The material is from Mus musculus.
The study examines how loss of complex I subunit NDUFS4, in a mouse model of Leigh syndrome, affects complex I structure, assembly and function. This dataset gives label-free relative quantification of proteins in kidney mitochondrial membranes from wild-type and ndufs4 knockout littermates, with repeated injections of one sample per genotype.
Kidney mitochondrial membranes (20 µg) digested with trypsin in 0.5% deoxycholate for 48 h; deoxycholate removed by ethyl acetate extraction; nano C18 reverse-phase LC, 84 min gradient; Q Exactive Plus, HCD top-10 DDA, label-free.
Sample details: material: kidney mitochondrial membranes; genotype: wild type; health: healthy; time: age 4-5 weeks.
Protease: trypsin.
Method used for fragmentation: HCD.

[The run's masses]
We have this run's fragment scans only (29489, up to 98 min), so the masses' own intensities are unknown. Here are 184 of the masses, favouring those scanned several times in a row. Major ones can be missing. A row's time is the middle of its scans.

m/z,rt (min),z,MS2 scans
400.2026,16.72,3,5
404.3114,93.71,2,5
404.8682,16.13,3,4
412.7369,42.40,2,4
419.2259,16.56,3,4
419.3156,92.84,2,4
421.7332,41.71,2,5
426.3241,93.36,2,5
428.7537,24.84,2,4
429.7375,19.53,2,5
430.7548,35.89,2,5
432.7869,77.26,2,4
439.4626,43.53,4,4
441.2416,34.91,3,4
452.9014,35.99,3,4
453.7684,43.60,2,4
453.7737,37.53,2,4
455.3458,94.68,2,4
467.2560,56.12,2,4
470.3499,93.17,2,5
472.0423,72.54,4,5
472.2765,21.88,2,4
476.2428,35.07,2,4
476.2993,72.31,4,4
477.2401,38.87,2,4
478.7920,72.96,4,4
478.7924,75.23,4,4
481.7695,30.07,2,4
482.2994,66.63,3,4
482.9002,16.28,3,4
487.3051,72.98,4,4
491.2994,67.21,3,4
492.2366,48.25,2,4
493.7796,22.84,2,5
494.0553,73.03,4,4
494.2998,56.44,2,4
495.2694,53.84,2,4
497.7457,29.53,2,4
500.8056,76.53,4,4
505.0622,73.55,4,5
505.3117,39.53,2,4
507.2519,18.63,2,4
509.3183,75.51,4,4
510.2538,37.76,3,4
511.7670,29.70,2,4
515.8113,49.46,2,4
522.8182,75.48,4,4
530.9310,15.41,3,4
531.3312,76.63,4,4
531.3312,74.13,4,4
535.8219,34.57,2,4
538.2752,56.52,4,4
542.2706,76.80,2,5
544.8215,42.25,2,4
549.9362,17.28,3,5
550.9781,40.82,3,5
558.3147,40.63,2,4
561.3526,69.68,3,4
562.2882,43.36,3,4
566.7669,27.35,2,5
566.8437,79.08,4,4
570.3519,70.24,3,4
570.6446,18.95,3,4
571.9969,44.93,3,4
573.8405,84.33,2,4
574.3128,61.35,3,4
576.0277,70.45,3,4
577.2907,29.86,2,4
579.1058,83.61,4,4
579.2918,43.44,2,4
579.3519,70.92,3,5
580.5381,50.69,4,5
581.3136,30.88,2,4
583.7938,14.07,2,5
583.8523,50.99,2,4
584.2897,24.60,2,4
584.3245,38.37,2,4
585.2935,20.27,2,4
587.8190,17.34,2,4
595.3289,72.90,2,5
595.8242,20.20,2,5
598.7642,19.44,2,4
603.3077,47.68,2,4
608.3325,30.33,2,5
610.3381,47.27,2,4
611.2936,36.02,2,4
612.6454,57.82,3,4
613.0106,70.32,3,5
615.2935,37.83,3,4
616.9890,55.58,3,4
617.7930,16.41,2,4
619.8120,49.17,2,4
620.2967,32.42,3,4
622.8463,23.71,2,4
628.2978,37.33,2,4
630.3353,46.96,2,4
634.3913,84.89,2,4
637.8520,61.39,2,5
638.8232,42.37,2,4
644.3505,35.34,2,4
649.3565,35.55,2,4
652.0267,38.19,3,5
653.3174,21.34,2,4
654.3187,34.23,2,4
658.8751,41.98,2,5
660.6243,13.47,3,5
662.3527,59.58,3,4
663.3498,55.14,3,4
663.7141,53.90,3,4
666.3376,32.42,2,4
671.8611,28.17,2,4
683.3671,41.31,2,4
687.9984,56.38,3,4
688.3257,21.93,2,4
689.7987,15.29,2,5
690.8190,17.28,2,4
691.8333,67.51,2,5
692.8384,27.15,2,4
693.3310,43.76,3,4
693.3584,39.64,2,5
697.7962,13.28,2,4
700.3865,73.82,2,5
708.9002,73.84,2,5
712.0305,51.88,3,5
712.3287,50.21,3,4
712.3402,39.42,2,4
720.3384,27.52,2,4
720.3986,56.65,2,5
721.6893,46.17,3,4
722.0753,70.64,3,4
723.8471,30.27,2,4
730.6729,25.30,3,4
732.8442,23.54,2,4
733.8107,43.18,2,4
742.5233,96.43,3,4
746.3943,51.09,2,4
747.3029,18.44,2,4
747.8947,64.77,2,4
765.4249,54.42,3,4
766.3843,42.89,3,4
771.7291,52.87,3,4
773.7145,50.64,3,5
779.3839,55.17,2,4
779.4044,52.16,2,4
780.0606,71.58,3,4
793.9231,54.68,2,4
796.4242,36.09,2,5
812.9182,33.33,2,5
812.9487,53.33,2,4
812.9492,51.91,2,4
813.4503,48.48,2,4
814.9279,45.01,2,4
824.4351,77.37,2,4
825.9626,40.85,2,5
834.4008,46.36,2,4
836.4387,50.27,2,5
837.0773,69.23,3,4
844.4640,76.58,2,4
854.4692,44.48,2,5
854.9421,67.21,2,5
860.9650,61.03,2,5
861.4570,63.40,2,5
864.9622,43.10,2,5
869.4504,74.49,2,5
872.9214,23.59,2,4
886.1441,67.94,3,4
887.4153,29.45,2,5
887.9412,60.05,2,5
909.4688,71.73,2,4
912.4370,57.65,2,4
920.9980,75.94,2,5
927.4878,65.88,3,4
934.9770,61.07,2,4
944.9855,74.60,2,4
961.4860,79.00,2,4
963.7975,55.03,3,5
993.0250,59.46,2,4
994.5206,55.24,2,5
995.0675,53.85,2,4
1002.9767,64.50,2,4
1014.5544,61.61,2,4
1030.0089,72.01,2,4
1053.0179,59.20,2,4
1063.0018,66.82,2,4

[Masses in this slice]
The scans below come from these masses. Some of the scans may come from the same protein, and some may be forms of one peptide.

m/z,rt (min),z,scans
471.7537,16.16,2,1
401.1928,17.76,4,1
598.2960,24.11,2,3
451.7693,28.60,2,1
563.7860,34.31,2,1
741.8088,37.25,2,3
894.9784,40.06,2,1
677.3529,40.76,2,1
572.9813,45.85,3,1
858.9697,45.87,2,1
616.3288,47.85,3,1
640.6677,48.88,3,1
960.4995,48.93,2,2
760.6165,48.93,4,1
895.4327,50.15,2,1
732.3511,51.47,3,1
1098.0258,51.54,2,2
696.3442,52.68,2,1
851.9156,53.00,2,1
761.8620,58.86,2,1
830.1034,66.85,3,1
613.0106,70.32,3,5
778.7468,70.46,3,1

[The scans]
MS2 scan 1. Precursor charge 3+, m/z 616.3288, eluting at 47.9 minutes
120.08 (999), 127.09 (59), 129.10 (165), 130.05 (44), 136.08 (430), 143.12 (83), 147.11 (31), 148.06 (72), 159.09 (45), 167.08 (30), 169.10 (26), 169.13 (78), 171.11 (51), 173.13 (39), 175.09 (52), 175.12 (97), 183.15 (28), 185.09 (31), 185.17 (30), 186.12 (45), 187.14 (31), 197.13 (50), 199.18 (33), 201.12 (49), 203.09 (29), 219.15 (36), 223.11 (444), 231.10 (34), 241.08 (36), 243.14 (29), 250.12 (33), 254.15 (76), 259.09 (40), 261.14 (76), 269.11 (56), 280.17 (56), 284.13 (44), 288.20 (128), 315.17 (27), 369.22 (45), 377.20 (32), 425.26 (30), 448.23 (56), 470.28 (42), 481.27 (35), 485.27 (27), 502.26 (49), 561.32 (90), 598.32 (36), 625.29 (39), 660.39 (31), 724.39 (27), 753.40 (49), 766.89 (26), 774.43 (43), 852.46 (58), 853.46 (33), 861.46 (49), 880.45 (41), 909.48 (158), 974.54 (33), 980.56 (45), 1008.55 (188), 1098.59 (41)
Shortlist:
1. KLHMVNFVEPVGLNYS [long shot, 30%]
Marked peaks: 120.08 F immonium, 136.08 Y immonium, 254.15 internal-PVG, 852.46 b7-H2O, 269.11 y2, 1098.59 b9, 598.32 b10^2, 481.27 internal-PVGLN, 485.27 b8^2, 724.39 b13-NH3^2

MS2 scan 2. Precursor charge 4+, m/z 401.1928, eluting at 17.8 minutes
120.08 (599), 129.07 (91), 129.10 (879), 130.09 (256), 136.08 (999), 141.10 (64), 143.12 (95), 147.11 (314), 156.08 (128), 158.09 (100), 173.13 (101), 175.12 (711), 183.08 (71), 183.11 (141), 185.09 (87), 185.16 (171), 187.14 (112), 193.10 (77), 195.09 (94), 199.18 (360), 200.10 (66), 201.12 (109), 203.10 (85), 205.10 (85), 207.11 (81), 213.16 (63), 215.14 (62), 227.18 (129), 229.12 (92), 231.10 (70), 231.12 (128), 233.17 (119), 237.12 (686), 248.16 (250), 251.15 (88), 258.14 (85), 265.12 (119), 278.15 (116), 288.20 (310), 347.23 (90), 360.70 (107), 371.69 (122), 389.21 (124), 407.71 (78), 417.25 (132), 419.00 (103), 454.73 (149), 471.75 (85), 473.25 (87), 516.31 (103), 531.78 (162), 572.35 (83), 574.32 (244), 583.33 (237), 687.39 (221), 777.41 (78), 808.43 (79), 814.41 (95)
Shortlist:
1. TYAQTEMGHGTHLR [near certain, 99%]
Marked peaks: 136.08 Y immonium, 175.12 y1, 237.12 a2, 288.20 y2, 583.33 y5, 454.73 y8^2, 389.21 y7^2, 265.12 b2, 360.70 y6^2, 158.09 y1-NH3, 777.41 y7

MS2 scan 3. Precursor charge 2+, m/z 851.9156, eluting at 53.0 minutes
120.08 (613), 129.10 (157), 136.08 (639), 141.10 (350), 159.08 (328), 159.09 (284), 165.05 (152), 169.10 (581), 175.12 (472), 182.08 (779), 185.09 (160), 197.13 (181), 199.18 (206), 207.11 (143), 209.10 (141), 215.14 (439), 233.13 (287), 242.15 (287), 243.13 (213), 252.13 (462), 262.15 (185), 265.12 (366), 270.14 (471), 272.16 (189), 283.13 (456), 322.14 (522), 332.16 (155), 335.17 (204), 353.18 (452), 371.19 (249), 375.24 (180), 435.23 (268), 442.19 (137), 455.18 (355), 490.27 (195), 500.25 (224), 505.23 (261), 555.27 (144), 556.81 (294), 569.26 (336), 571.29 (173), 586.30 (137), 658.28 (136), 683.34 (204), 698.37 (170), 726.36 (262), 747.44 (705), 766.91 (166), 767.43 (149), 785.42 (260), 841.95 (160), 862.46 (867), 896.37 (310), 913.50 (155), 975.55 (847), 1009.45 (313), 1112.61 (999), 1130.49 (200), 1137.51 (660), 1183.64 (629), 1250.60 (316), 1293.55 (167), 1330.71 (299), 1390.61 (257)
Shortlist:
1. WMHPSQELQIIGTY [near certain, 99%]
Marked peaks: 182.08 y1, 1137.51 b9, 136.08 Y immonium, 322.14 y3-H2O, 283.13 y2, 353.18 internal-QEL-H2O, 265.12 y2-H2O, 455.18 b3, 569.26 b9^2, 1250.60 b10, 1009.45 b8, 896.37 b7, 159.09 W immonium, 435.23 y4-H2O, 505.23 b8^2, 371.19 internal-QEL, 683.34 internal-PSQELQ, 272.16 internal-IGT, 555.27 internal-PSQEL, 442.19 internal-PSQE

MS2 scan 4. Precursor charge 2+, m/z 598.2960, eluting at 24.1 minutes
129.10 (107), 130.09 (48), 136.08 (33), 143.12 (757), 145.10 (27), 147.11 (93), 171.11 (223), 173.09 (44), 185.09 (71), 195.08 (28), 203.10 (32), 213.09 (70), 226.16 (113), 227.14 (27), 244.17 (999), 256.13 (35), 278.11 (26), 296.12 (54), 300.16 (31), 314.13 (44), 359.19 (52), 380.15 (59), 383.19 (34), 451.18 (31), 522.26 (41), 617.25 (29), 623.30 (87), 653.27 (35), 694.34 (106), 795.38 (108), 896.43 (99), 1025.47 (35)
Shortlist:
1. GLETTATYDPK [near certain, 99%]
Marked peaks: 244.17 y2, 143.12 a2, 171.11 b2, 226.16 y2-H2O, 795.38 y7, 129.10 y1-H2O, 694.34 y6, 896.43 y8, 147.11 y1, 623.30 y5, 185.09 internal-DP-CO, 213.09 internal-DP, 380.15 internal-TYD, 359.19 y3, 130.09 y1-NH3, 173.09 internal-TA, 522.26 y4, 1025.47 y9, 383.19 b4-H2O, 136.08 Y immonium, 203.10 internal-TT, 451.18 internal-ATYD, 300.16 b3, 227.14 y2-NH3, 145.10 internal-TA-CO

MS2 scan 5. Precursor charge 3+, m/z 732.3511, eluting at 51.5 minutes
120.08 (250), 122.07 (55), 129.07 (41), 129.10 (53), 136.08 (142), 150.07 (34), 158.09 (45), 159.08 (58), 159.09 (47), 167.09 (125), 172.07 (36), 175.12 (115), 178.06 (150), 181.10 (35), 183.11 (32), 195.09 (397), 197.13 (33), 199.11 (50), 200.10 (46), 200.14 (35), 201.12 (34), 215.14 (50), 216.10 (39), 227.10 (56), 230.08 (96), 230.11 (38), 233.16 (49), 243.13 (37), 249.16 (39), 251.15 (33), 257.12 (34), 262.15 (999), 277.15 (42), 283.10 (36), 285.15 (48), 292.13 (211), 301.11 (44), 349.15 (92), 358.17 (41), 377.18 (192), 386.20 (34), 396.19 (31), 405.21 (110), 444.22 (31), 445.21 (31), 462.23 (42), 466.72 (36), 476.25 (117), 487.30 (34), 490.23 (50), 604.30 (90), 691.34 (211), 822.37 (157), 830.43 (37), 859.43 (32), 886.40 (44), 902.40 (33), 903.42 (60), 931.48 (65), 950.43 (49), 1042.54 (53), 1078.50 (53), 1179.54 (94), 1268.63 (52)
Shortlist:
1. GGDFLEGNIITGAQMSQVN[Deamidated]SR [near certain, 99%]
Marked peaks: 262.15 y2, 120.08 F immonium, 691.34 y6, 377.18 y3, 822.37 y7, 476.25 y4, 175.12 y1, 230.08 b3, 1179.54 y11, 604.30 y5, 903.42 b9, 159.08 internal-TG, 1078.50 y10, 215.14 internal-IT, 490.23 b5, 950.43 y8, 285.15 internal-GNI, 200.10 internal-AQ, 158.09 y1-NH3, 301.11 internal-EGN, 886.40 b9-NH3, 462.23 a5, 129.07 internal-GA, 358.17 internal-TGAQ, 216.10 internal-SQ, 230.11 y4-NH3^2, 243.13 internal-LE, 466.72 y8-H2O^2, 172.07 internal-GN, 283.10 internal-EGN-H2O, 257.12 internal-GAQ, 197.13 internal-IT-H2O

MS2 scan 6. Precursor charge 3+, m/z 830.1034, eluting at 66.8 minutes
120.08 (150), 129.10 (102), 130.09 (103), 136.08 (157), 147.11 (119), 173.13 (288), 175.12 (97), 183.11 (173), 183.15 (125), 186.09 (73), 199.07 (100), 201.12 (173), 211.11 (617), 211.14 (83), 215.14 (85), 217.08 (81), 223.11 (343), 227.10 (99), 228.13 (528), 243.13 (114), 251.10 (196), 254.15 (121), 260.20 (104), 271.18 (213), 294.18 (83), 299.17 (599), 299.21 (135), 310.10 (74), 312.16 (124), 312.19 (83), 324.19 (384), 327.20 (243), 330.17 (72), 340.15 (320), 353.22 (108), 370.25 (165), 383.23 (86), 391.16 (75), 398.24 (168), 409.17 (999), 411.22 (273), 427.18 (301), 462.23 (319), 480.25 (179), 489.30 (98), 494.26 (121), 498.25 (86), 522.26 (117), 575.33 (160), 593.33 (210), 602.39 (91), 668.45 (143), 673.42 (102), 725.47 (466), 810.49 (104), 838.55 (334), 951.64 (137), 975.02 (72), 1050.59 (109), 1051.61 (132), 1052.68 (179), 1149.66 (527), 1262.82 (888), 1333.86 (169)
Shortlist:
1. IN[Ammonia-loss]ESIGQGDLSELPELHALTAGLK [long shot, 30%]
Marked peaks: 409.17 b4-H2O, 211.11 b2, 299.17 internal-IGQ, 1149.66 y11, 340.15 b3, 427.18 b4, 183.11 a2, 370.25 y4-H2O, 575.33 y11^2, 299.21 y3-H2O, 312.16 a3, 147.11 y1, 522.26 b5-H2O, 810.49 y8, 260.20 y2, 130.09 y1-NH3, 673.42 y7, 129.10 y1-H2O, 489.30 y5, 602.39 y6, 975.02 y19^2, 330.17 internal-ESI

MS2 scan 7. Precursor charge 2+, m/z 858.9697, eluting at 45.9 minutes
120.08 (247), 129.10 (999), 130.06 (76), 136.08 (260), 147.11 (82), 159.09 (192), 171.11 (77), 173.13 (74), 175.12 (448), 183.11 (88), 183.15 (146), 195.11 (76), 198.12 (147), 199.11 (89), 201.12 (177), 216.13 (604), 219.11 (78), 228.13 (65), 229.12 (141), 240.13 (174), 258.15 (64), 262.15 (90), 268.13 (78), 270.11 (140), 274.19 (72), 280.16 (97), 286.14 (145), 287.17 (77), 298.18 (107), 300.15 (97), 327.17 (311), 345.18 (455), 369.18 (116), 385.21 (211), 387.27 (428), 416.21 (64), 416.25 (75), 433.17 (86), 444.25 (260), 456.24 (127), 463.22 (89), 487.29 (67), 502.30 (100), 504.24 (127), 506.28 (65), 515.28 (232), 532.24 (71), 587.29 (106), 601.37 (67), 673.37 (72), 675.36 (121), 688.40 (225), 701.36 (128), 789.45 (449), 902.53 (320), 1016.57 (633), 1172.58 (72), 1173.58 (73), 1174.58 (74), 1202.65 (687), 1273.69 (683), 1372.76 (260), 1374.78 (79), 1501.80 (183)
Shortlist:
1. SKEVAWNLTSVDLVR [near certain, 99%]
Marked peaks: 1202.65 y10, 1273.69 y11, 1016.57 y9, 216.13 b2, 345.18 b3, 789.45 y7, 175.12 y1, 387.27 y3, 902.53 y8, 327.17 b3-H2O, 444.25 b4, 1372.76 y12, 515.28 b5, 688.40 y6, 159.09 W immonium, 1501.80 y13, 201.12 internal-EV-CO, 240.13 internal-KE-H2O, 198.12 b2-H2O, 229.12 internal-EV, 701.36 b6, 502.30 y4, 300.15 internal-EVA, 199.11 b2-NH3, 171.11 internal-VA, 416.25 a4, 274.19 y2, 673.37 a6, 487.29 a5, 601.37 y5, 228.13 internal-NL, 258.15 internal-KE, 416.21 internal-NLTS

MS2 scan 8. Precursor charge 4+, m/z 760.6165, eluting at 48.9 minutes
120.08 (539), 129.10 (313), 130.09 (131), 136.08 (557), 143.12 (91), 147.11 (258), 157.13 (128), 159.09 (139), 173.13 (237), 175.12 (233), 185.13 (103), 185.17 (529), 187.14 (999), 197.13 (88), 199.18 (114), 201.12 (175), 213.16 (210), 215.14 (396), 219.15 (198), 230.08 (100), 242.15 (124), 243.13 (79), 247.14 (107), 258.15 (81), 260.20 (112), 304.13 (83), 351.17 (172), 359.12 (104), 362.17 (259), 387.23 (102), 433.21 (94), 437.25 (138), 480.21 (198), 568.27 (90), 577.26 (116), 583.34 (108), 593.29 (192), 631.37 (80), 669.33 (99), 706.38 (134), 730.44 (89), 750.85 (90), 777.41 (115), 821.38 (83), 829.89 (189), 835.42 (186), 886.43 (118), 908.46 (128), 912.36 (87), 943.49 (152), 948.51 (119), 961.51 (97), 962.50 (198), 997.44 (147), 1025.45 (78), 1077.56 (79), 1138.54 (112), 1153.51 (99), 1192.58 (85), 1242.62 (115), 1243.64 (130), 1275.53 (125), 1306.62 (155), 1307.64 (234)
Shortlist:
1. WM[Oxidation]HPSQELQIIGTYAQTEMGHGTHLR via the M+2 peak [very likely, 90%]
Marked peaks: 136.08 Y immonium, 175.12 y1, 829.89 y15^2, 159.09 W immonium, 908.46 y8, 886.43 b15^2, 577.26 b9^2, 777.41 y7, 1138.54 y10, 583.34 y5, 669.33 y12^2, 1153.51 b9, 750.85 y13^2, 912.36 b7, 821.38 y15-NH3^2, 1025.45 b8

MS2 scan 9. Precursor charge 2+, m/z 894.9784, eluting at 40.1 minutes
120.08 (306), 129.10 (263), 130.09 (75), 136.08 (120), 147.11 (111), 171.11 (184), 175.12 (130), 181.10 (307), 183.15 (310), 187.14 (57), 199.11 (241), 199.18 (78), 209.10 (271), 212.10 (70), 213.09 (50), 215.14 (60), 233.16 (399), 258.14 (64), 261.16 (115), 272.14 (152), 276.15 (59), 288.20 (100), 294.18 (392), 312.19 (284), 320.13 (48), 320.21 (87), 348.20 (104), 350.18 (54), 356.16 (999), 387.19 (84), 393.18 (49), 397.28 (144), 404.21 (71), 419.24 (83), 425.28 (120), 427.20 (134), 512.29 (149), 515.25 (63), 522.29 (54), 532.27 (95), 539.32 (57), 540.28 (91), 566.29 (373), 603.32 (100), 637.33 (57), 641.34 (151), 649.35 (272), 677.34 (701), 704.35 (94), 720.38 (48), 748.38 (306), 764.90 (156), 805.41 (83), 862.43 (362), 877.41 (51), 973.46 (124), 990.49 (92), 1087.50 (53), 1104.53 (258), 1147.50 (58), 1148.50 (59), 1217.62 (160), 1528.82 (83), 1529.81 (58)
Shortlist:
1. FIPTLLNQGTTAQQEK [near certain, 99%]
Marked peaks: 233.16 a2, 294.18 internal-IPT-H2O, 862.43 y8, 120.08 F immonium, 312.19 internal-IPT, 129.10 y1-H2O, 1104.53 y10, 1217.62 y11, 764.90 y14^2, 973.46 y9-NH3, 425.28 internal-IPTL, 261.16 b2, 147.11 y1, 603.32 y5, 532.27 y4, 704.35 y6, 990.49 y9, 387.19 y3-NH3, 805.41 y7, 130.09 y1-NH3, 404.21 y3, 258.14 y2-H2O, 515.25 y4-NH3, 276.15 y2, 539.32 internal-PTLLN, 1087.50 y10-NH3

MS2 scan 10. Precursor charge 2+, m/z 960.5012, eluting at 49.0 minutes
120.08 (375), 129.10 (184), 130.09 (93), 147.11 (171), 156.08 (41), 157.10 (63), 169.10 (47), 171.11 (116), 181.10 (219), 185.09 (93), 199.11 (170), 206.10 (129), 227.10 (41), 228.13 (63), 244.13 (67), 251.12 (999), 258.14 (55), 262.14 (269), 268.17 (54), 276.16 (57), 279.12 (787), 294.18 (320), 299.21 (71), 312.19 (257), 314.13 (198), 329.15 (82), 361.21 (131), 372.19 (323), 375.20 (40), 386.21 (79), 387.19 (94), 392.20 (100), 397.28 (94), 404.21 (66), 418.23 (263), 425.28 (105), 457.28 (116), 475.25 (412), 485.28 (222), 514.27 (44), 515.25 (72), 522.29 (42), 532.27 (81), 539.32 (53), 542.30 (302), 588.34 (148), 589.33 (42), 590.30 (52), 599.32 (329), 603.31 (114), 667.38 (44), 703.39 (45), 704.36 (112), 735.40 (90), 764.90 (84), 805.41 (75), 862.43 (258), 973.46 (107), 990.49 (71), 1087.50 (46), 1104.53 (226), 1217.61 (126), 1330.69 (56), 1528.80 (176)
Compared with scan 9, the neutral mass is about 131.05 Da heavier. The peaks in common include scan 9's y5, y6, y7, y8, y9, y10, y11 and y14^2. Shifted by that mass: scan 9's b2 to 392.20 (b3 here).
Shortlist:
1. MFIPTLLNQGTTAQQEK [near certain, 99%]
Marked peaks: 251.12 a2, 279.12 b2, 120.08 F immonium, 294.18 internal-IPT-H2O, 862.43 y8, 312.19 internal-IPT, 1104.53 y10, 181.10 internal-PT-H2O, 129.10 y1-H2O, 1528.80 y14, 147.11 y1, 199.11 internal-PT, 1217.61 y11, 171.11 internal-PT-CO, 603.31 y5, 704.36 y6, 973.46 y9-NH3, 425.28 internal-IPTL, 392.20 b3, 387.19 y3-NH3, 130.09 y1-NH3, 764.90 y14^2, 532.27 y4, 386.21 y3-H2O, 805.41 y7, 515.25 y4-NH3, 990.49 y9, 404.21 y3, 228.13 internal-LN, 276.16 y2, 1330.69 y12, 258.14 y2-H2O, 539.32 internal-PTLLN, 590.30 b5, 1087.50 y10-NH3, 703.39 b6, 667.38 internal-PTLLNQ, 514.27 y4-H2O

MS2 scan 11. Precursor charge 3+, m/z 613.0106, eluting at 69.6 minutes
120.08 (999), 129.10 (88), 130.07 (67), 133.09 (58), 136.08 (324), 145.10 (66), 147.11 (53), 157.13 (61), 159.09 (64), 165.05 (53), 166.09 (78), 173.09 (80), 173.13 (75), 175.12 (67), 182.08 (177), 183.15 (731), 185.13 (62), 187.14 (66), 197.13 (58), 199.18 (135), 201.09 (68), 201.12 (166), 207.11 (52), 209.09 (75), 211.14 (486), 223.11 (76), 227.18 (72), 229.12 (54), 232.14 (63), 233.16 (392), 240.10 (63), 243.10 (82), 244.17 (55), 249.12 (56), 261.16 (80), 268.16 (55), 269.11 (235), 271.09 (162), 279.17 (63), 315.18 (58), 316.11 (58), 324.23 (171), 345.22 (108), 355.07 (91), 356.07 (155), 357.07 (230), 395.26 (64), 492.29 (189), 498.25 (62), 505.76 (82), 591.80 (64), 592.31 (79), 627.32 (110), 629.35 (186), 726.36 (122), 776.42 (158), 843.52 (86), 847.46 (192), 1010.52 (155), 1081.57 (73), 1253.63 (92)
Shortlist:
1. LFPLLATAYAFHFLGR [near certain, 99%]
Marked peaks: 120.08 F immonium, 183.15 internal-PL-CO, 211.14 internal-PL, 233.16 a2, 136.08 Y immonium, 847.46 y7, 492.29 y4, 629.35 y5, 324.23 internal-PLL, 776.42 y6, 1010.52 y8, 199.18 internal-LL-CO, 627.32 y11^2, 345.22 y3, 1253.63 y11, 505.76 y8^2, 261.16 b2, 173.09 internal-AT, 1081.57 y9, 227.18 internal-LL, 175.12 y1, 145.10 internal-AT-CO, 591.80 y10^2, 395.26 internal-PLLA, 232.14 y2, 185.13 internal-LA, 157.13 internal-LA-CO, 315.18 y5^2

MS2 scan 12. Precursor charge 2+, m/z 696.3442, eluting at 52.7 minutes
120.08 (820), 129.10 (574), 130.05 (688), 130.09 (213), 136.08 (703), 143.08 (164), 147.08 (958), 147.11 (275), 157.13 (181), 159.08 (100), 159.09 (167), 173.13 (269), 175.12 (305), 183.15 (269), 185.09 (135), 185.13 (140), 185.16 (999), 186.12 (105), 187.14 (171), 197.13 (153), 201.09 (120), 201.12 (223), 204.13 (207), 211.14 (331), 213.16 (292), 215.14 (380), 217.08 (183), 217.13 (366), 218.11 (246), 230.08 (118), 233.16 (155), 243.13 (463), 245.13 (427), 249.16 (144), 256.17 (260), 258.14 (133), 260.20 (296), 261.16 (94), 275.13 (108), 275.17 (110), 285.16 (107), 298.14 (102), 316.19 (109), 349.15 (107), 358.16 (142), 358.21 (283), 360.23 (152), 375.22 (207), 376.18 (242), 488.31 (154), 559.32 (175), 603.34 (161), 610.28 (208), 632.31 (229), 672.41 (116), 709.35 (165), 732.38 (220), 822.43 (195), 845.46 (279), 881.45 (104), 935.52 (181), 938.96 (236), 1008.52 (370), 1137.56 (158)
Relative to scan 5, the neutral mass is about 803.36 Da lighter. Shared peaks include that scan's b3. Shifted by that mass: scan 5's y8 to 147.08 (y1 here), y10 to 275.13 (y3 here), y11 to 376.18 (y4 here).
Shortlist:
1. GGDFLEGNIITGAQ [likely, 70%]
Marked peaks: 147.08 y1, 120.08 F immonium, 130.05 y1-NH3, 218.11 y2, 376.18 y4, 201.09 y2-NH3, 230.08 b3, 275.13 y3, 285.16 internal-GNI

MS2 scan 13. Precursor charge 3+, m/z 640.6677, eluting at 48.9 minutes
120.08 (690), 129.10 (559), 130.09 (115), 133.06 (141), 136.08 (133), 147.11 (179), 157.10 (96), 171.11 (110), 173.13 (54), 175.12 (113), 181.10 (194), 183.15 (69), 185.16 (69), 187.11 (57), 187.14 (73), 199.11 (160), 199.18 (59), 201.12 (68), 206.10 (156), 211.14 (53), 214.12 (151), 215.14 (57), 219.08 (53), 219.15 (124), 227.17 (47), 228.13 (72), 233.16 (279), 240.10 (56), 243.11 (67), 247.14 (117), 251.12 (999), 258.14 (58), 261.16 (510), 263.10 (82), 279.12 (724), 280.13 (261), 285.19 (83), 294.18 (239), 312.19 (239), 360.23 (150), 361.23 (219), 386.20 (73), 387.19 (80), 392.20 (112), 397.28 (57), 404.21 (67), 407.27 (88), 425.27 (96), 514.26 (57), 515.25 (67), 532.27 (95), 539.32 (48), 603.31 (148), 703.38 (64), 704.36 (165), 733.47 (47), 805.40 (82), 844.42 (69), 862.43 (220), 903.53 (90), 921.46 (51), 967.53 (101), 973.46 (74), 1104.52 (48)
The same neutral mass as scan 10, at another charge and at about the same time. Shared peaks include that scan's y1, y3, y4, y5, y6, y7, y8 and y10.
Shortlist:
1. MFIPTLLNQGTTAQQEK [near certain, 99%]
Marked peaks: 251.12 a2, 279.12 b2, 120.08 F immonium, 129.10 y1-H2O, 261.16 internal-FI, 233.16 internal-FI-CO, 312.19 internal-IPT, 294.18 internal-IPT-H2O, 862.43 y8, 181.10 internal-PT-H2O, 147.11 y1, 704.36 y6, 199.11 internal-PT, 603.31 y5, 130.09 y1-NH3, 392.20 b3, 171.11 internal-PT-CO, 425.27 internal-IPTL, 532.27 y4, 805.40 y7, 387.19 y3-NH3, 973.46 y9-NH3, 386.20 y3-H2O, 187.14 internal-TL-CO, 228.13 internal-LN, 844.42 y8-H2O, 183.15 internal-IP-CO, 515.25 y4-NH3, 243.11 internal-NQ, 404.21 y3, 703.38 b6, 199.18 internal-LL-CO, 258.14 y2-H2O, 215.14 internal-TL, 514.26 y4-H2O, 211.14 internal-IP, 539.32 internal-PTLLN, 1104.52 y10, 227.17 internal-LL

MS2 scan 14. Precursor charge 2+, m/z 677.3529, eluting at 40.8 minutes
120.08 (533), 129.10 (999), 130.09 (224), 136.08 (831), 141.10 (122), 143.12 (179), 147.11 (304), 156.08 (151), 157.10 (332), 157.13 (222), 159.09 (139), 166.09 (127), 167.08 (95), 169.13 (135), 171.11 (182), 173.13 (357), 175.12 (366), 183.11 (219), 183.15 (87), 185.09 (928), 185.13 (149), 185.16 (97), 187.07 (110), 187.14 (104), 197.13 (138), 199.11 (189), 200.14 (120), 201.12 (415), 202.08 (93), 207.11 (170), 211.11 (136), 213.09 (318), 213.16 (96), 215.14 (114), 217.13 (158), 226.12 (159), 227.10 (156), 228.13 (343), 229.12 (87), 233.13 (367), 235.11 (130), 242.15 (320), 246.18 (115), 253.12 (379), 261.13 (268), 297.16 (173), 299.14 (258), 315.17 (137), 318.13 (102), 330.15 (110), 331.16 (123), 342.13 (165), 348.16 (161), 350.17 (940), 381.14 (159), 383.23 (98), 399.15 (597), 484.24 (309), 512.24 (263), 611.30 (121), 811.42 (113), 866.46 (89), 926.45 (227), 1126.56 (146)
Shortlist:
1. INSLDSLTEAYK [very likely, 90%]
Marked peaks: 129.10 y1-H2O, 136.08 Y immonium, 228.13 b2, 147.11 y1, 926.45 y8, 130.09 y1-NH3, 297.16 b3-H2O, 1126.56 y10, 315.17 b3, 211.11 b2-NH3, 611.30 y5, 200.14 a2, 811.42 y7

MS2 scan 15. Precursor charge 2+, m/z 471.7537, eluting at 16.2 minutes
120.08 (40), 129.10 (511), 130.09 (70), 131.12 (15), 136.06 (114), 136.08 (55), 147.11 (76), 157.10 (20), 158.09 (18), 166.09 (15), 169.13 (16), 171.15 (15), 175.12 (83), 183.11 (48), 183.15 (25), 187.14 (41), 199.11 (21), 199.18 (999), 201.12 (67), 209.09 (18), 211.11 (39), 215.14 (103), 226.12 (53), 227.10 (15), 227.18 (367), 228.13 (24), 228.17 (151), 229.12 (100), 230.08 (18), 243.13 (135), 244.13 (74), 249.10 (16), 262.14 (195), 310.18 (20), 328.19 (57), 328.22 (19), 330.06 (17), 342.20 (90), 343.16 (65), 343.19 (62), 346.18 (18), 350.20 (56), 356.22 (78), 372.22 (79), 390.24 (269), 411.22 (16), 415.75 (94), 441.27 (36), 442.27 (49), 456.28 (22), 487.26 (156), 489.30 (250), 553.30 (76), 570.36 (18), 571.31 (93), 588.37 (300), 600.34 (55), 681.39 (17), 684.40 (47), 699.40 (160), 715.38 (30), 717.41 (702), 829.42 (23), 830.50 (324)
Shortlist:
1. LNDLPSQR [very likely, 85%]
Marked peaks: 487.26 y4, 175.12 y1, 553.30 b5, 343.16 b3, 600.34 y5, 211.11 b2-NH3, 715.38 y6, 228.13 b2, 829.42 y7, 158.09 y1-NH3

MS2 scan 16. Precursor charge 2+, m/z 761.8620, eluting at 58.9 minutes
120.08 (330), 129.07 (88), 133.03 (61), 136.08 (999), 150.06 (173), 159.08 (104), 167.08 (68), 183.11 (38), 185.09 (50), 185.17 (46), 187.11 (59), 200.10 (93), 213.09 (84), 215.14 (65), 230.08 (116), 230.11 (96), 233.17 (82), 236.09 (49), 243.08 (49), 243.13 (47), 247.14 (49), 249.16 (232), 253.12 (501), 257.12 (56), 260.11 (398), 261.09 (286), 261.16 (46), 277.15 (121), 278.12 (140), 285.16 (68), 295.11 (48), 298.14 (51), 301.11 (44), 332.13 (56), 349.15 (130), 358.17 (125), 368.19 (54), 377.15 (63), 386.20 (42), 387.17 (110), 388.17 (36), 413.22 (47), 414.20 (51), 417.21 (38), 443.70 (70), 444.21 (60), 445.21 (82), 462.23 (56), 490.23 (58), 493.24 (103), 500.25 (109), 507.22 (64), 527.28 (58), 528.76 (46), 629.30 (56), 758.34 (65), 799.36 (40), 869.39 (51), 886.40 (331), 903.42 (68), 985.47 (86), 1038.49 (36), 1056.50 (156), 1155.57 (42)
Compared with scan 5, the neutral mass is about 672.32 Da lighter. Recurring here: that scan's b3, b5 and b9. Shifted by that mass: that scan's y7 to 150.06 (y1 here), y8 to 278.12 (y2 here), y11 to 507.22 (y5 here).
Shortlist:
1. GGDFLEGNIITGAQM [near certain, 99%]
Marked peaks: 260.11 y2-H2O, 886.40 b9-NH3, 120.08 F immonium, 261.09 y2-NH3, 150.06 y1, 278.12 y2, 349.15 y3, 358.17 internal-TGAQ, 230.08 b3, 230.11 internal-TGA, 903.42 b9, 285.16 internal-GNI, 507.22 y5, 377.15 b4, 490.23 b5, 332.13 y3-NH3, 462.23 a5, 257.12 internal-GAQ, 414.20 internal-LEGN, 301.11 internal-EGN, 388.17 y4-H2O

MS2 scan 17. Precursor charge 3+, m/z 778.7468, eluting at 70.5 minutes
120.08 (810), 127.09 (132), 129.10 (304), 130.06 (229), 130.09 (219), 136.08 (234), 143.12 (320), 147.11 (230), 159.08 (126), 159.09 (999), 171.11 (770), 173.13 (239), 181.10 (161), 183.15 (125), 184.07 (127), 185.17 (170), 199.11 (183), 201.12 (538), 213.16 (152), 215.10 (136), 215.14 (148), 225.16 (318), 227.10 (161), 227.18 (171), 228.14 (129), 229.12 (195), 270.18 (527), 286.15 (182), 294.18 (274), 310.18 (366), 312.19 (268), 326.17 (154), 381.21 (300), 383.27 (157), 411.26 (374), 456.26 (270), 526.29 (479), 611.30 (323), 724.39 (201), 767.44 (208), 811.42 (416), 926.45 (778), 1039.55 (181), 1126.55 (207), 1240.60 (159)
Against scan 14, the neutral mass is about 980.53 Da heavier. The peaks in common include that scan's y1, y5, y7, y8 and y10.
Shortlist:
1. VAVWPTLVDINSLDSLTEAYK [near certain, 99%]
Marked peaks: 159.09 W immonium, 926.45 y8, 171.11 b2, 201.12 internal-SL, 270.18 b3, 526.29 internal-PTLVD, 811.42 y7, 411.26 internal-PTLV, 310.18 y2, 611.30 y5, 143.12 a2, 129.10 y1-H2O, 381.21 y3, 294.18 internal-PTL-H2O, 456.26 b4, 312.19 internal-PTL, 173.13 internal-SL-CO, 136.08 Y immonium, 147.11 y1, 130.09 y1-NH3, 767.44 b7, 1126.55 y10, 724.39 y6, 229.12 internal-DI, 199.11 internal-PT, 286.15 internal-VW, 185.17 internal-LV-CO, 181.10 internal-PT-H2O, 1240.60 y11, 213.16 internal-LV, 215.14 internal-TL, 215.10 internal-VD, 228.14 internal-IN

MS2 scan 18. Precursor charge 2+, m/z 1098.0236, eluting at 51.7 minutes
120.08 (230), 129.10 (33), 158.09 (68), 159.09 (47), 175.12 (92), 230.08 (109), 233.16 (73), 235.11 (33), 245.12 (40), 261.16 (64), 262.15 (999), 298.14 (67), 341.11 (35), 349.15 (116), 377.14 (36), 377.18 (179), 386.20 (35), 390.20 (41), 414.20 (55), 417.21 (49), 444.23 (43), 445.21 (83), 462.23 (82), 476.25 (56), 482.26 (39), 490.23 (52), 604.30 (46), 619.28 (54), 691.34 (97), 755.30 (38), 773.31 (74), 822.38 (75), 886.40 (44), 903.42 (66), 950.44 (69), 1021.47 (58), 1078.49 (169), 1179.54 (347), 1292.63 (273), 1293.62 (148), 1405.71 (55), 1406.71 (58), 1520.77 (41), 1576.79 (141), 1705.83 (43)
The same neutral mass as scan 5, in a different charge state and at about the same time. The peaks in common include that scan's y3, y4, y5, y6, y7, y8, y10 and y11.
Shortlist:
1. GGDFLEGNIITGAQMSQVN[Deamidated]SR [near certain, 99%]
Marked peaks: 262.15 y2, 1179.54 y11, 1292.63 y12, 120.08 F immonium, 377.18 y3, 1078.49 y10, 1576.79 y15, 230.08 b3, 691.34 y6, 175.12 y1, 462.23 a5, 822.38 y7, 773.31 b8-NH3, 233.16 internal-FL-CO, 950.44 y8, 158.09 y1-NH3, 903.42 b9, 261.16 internal-FL, 1021.47 y9, 1406.71 y13+i, 476.25 y4, 1405.71 y13, 414.20 internal-LEGN, 619.28 b6, 490.23 b5, 604.30 y5, 886.40 b9-NH3, 1705.83 y16, 390.20 internal-FLE, 245.12 y2-NH3

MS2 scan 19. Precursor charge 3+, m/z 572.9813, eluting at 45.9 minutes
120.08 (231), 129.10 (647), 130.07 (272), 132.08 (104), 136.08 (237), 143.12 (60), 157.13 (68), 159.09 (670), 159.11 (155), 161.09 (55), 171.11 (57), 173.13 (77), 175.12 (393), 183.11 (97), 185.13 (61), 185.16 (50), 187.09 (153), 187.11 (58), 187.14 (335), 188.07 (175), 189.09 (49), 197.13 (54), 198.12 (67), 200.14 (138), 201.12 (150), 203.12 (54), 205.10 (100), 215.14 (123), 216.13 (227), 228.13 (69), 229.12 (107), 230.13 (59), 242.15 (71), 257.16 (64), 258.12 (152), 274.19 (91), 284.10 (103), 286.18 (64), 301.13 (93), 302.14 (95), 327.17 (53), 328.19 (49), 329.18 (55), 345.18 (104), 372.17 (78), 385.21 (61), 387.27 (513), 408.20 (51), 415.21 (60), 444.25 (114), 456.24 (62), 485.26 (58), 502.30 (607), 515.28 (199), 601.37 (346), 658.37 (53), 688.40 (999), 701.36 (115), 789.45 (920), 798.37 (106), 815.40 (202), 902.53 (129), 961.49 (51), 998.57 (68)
Same neutral mass as scan 7, at another charge and at about the same time. The peaks in common include that scan's y1, y2, y3, y4, y5, y6, y7 and y8.
Shortlist:
1. SKEVAWNLTSVDLVR [near certain, 99%]
Marked peaks: 688.40 y6, 789.45 y7, 159.09 W immonium, 502.30 y4, 387.27 y3, 175.12 y1, 601.37 y5, 187.14 internal-LT-CO, 216.13 b2, 815.40 b7, 515.28 b5, 159.11 internal-SV-CO, 258.12 internal-AW, 201.12 internal-EV-CO, 200.14 internal-NL-CO, 902.53 y8, 215.14 internal-LT, 701.36 b6, 444.25 b4, 229.12 internal-EV, 798.37 b7-NH3, 345.18 b3, 302.14 internal-SVD, 301.13 internal-WN, 274.19 y2, 372.17 internal-AWN, 228.13 internal-NL, 998.57 y9-H2O, 198.12 b2-H2O, 257.16 y2-NH3, 143.12 internal-VA-CO, 230.13 internal-AW-CO, 187.11 internal-SV, 171.11 internal-VA, 161.09 internal-TS-CO, 329.18 internal-NLT, 197.13 internal-LT-H2O, 327.17 b3-H2O, 408.20 b7^2, 189.09 internal-TS, 328.19 internal-VDL

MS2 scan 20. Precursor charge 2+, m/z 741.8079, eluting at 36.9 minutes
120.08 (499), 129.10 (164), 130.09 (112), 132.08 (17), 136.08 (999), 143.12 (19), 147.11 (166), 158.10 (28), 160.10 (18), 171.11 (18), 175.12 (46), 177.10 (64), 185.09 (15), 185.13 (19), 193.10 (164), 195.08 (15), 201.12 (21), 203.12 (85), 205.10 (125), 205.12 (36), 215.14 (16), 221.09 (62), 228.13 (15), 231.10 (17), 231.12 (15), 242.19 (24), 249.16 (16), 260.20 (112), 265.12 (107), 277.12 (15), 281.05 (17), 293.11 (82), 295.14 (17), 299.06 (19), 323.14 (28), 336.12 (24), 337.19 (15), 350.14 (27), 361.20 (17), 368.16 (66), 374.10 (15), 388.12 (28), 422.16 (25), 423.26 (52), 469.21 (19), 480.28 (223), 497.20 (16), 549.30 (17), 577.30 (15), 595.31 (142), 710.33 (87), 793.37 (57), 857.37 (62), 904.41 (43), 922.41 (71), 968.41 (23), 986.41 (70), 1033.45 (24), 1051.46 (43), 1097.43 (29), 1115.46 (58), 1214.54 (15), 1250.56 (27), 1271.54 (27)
Shortlist:
1. FGYEEM[Oxidation]DN[Deamidated]GYLK [near certain, 99%]
Marked peaks: 136.08 Y immonium, 120.08 F immonium, 480.28 y4, 147.11 y1, 129.10 y1-H2O, 193.10 internal-GY-CO, 595.31 y5, 205.10 b2, 260.20 y2, 130.09 y1-NH3, 265.12 internal-YE-CO, 710.33 y6, 293.11 internal-YE, 922.41 y8-CH4SO, 986.41 y8, 368.16 b3, 177.10 a2, 857.37 y7, 221.09 internal-GY, 1115.46 y9, 793.37 y7-CH4SO, 423.26 y3, 1051.46 y9-CH4SO, 1271.54 y11-CH4SO, 350.14 internal-GYE, 336.12 internal-N[Deamidated]GY, 242.19 y2-H2O, 968.41 y8-H2O, 469.21 a4, 497.20 b4

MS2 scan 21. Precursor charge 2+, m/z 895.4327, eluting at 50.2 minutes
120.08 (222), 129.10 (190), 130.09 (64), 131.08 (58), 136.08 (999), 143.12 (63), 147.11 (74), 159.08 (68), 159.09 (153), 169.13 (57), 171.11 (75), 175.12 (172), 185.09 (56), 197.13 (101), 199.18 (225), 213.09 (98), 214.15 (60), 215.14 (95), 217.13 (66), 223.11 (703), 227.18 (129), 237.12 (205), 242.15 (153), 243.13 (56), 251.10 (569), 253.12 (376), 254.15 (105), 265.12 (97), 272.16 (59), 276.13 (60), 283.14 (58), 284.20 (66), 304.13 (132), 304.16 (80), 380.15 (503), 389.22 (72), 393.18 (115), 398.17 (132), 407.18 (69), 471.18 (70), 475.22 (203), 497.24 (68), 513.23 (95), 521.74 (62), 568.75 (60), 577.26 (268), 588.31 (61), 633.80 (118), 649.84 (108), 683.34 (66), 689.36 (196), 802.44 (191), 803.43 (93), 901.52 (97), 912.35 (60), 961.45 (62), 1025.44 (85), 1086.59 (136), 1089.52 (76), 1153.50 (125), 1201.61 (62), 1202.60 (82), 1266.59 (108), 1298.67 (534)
Shortlist:
1. WM[Oxidation]HPSQELQIIGTYA [likely, 75%]
Marked peaks: 136.08 Y immonium, 253.12 y2, 577.26 b9^2, 159.09 W immonium, 1153.50 b9, 633.80 b10^2, 393.18 y4-H2O, 1266.59 b10, 254.15 internal-IGT-H2O, 513.23 b8^2, 1025.44 b8, 471.18 b3, 407.18 b3-CH4SO, 683.34 internal-PSQELQ, 284.20 internal-IIG, 961.45 b8-CH4SO, 568.75 b9-NH3^2, 912.35 b7, 272.16 internal-IGT

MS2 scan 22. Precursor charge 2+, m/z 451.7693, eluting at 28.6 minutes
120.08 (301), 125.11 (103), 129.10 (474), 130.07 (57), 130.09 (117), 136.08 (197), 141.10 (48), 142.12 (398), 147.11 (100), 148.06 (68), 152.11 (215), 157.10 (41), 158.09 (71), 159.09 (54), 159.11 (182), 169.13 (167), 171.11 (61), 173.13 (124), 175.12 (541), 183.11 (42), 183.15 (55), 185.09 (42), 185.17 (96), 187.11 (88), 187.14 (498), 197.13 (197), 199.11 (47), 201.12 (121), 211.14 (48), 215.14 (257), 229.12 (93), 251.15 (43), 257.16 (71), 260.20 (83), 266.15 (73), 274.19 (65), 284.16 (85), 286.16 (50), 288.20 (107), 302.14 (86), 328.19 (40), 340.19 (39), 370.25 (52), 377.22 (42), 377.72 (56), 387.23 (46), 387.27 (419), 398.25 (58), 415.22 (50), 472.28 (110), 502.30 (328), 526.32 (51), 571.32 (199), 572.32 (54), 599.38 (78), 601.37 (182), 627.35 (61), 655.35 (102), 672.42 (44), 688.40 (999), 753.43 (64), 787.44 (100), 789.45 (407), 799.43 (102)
Compared with scan 19, this peptide measures about 814.40 Da lighter. Recurring here: that scan's y1, y2, y3, y4, y5, y6 and y7.
Shortlist:
1. LTSVDLVR [near certain, 99%]
Marked peaks: 688.40 y6, 175.12 y1, 187.14 a2, 387.27 y3, 789.45 y7, 502.30 y4, 215.14 b2, 197.13 b2-H2O, 601.37 y5, 159.11 internal-SV-CO, 201.12 internal-DL-CO, 229.12 internal-DL, 187.11 internal-SV, 302.14 internal-SVD, 284.16 b3-H2O, 158.09 y1-NH3, 257.16 y2-NH3, 274.19 y2, 370.25 y3-NH3, 415.22 internal-SVDL, 328.19 internal-VDL

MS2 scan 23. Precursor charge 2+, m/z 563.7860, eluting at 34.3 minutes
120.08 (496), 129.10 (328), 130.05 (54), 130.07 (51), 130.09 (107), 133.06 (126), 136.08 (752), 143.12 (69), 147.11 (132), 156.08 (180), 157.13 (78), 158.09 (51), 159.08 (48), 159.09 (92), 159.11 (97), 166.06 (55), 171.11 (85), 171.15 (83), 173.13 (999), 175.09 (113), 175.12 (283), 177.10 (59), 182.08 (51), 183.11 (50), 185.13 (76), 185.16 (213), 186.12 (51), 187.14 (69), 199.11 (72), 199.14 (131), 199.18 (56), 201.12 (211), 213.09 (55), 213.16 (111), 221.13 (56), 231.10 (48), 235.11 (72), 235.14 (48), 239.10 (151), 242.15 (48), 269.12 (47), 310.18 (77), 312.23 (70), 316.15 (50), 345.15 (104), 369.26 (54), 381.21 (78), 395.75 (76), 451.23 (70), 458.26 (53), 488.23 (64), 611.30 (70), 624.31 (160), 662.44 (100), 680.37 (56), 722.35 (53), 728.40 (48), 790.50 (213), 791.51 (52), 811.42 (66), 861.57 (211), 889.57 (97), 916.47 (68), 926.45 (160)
Compared with scan 14, this peptide measures about 227.13 Da lighter. Shared peaks include scan 14's y1, y5, y7 and y8.
Shortlist:
1. SLDSLTEAYK [near certain, 99%]
Marked peaks: 173.13 a2, 136.08 Y immonium, 129.10 y1-H2O, 201.12 b2, 926.45 y8, 147.11 y1, 130.09 y1-NH3, 381.21 y3, 310.18 y2, 611.30 y5, 811.42 y7, 183.11 b2-H2O, 316.15 b3

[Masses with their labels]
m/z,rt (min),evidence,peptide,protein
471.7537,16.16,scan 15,LNDLPSQR,Acox1
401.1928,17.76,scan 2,TYAQTEMGHGTHLR,Acox1
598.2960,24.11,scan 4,GLETTATYDPK,Acox1
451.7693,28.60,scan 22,LTSVDLVR,Acox1
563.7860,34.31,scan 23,SLDSLTEAYK,Acox1
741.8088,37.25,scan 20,FGYEEM[Oxidation]DN[Deamidated]GYLK,Acox1
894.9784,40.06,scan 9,FIPTLLNQGTTAQQEK,Acox1
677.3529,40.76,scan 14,INSLDSLTEAYK,Acox1
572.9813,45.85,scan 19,SKEVAWNLTSVDLVR,Acox1
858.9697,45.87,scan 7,SKEVAWNLTSVDLVR,Acox1
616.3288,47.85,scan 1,KLHMVNFVEPVGLNYS (only a guess),"Acox1, if the peptide is right"
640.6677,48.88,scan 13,MFIPTLLNQGTTAQQEK,Acox1
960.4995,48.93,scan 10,MFIPTLLNQGTTAQQEK,Acox1
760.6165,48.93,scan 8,WM[Oxidation]HPSQELQIIGTYAQTEMGHGTHLR via the M+2 peak,Acox1
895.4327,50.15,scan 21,WM[Oxidation]HPSQELQIIGTYA (uncertain),"Acox1, if the peptide is right"
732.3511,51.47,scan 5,GGDFLEGNIITGAQMSQVN[Deamidated]SR,Acox1
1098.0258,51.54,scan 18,GGDFLEGNIITGAQMSQVN[Deamidated]SR,Acox1
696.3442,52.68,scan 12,GGDFLEGNIITGAQ (uncertain),"Acox1, if the peptide is right"
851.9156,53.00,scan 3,WMHPSQELQIIGTY,Acox1
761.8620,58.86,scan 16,GGDFLEGNIITGAQM,Acox1
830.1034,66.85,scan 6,IN[Ammonia-loss]ESIGQGDLSELPELHALTAGLK (only a guess),"Acox1, if the peptide is right"
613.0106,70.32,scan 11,LFPLLATAYAFHFLGR,Acox1
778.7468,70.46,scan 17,VAVWPTLVDINSLDSLTEAYK,Acox1

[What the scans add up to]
- Scans 2, 3, 4, 5, 7, 8, 9, 10, 11, 13, 14, 15, 16, 17, 18, 19, 20, 22 and 23: 16 peptides of Peroxisomal acyl-coenzyme A oxidase 1 (Acox1, Q9R0H0). These scans cover residues 106-159, 230-241, 331-346, 455-462, 468-488, 511-525 and 571-591 of its 661 residues. Scans 1, 6, 12 and 21 may belong here too.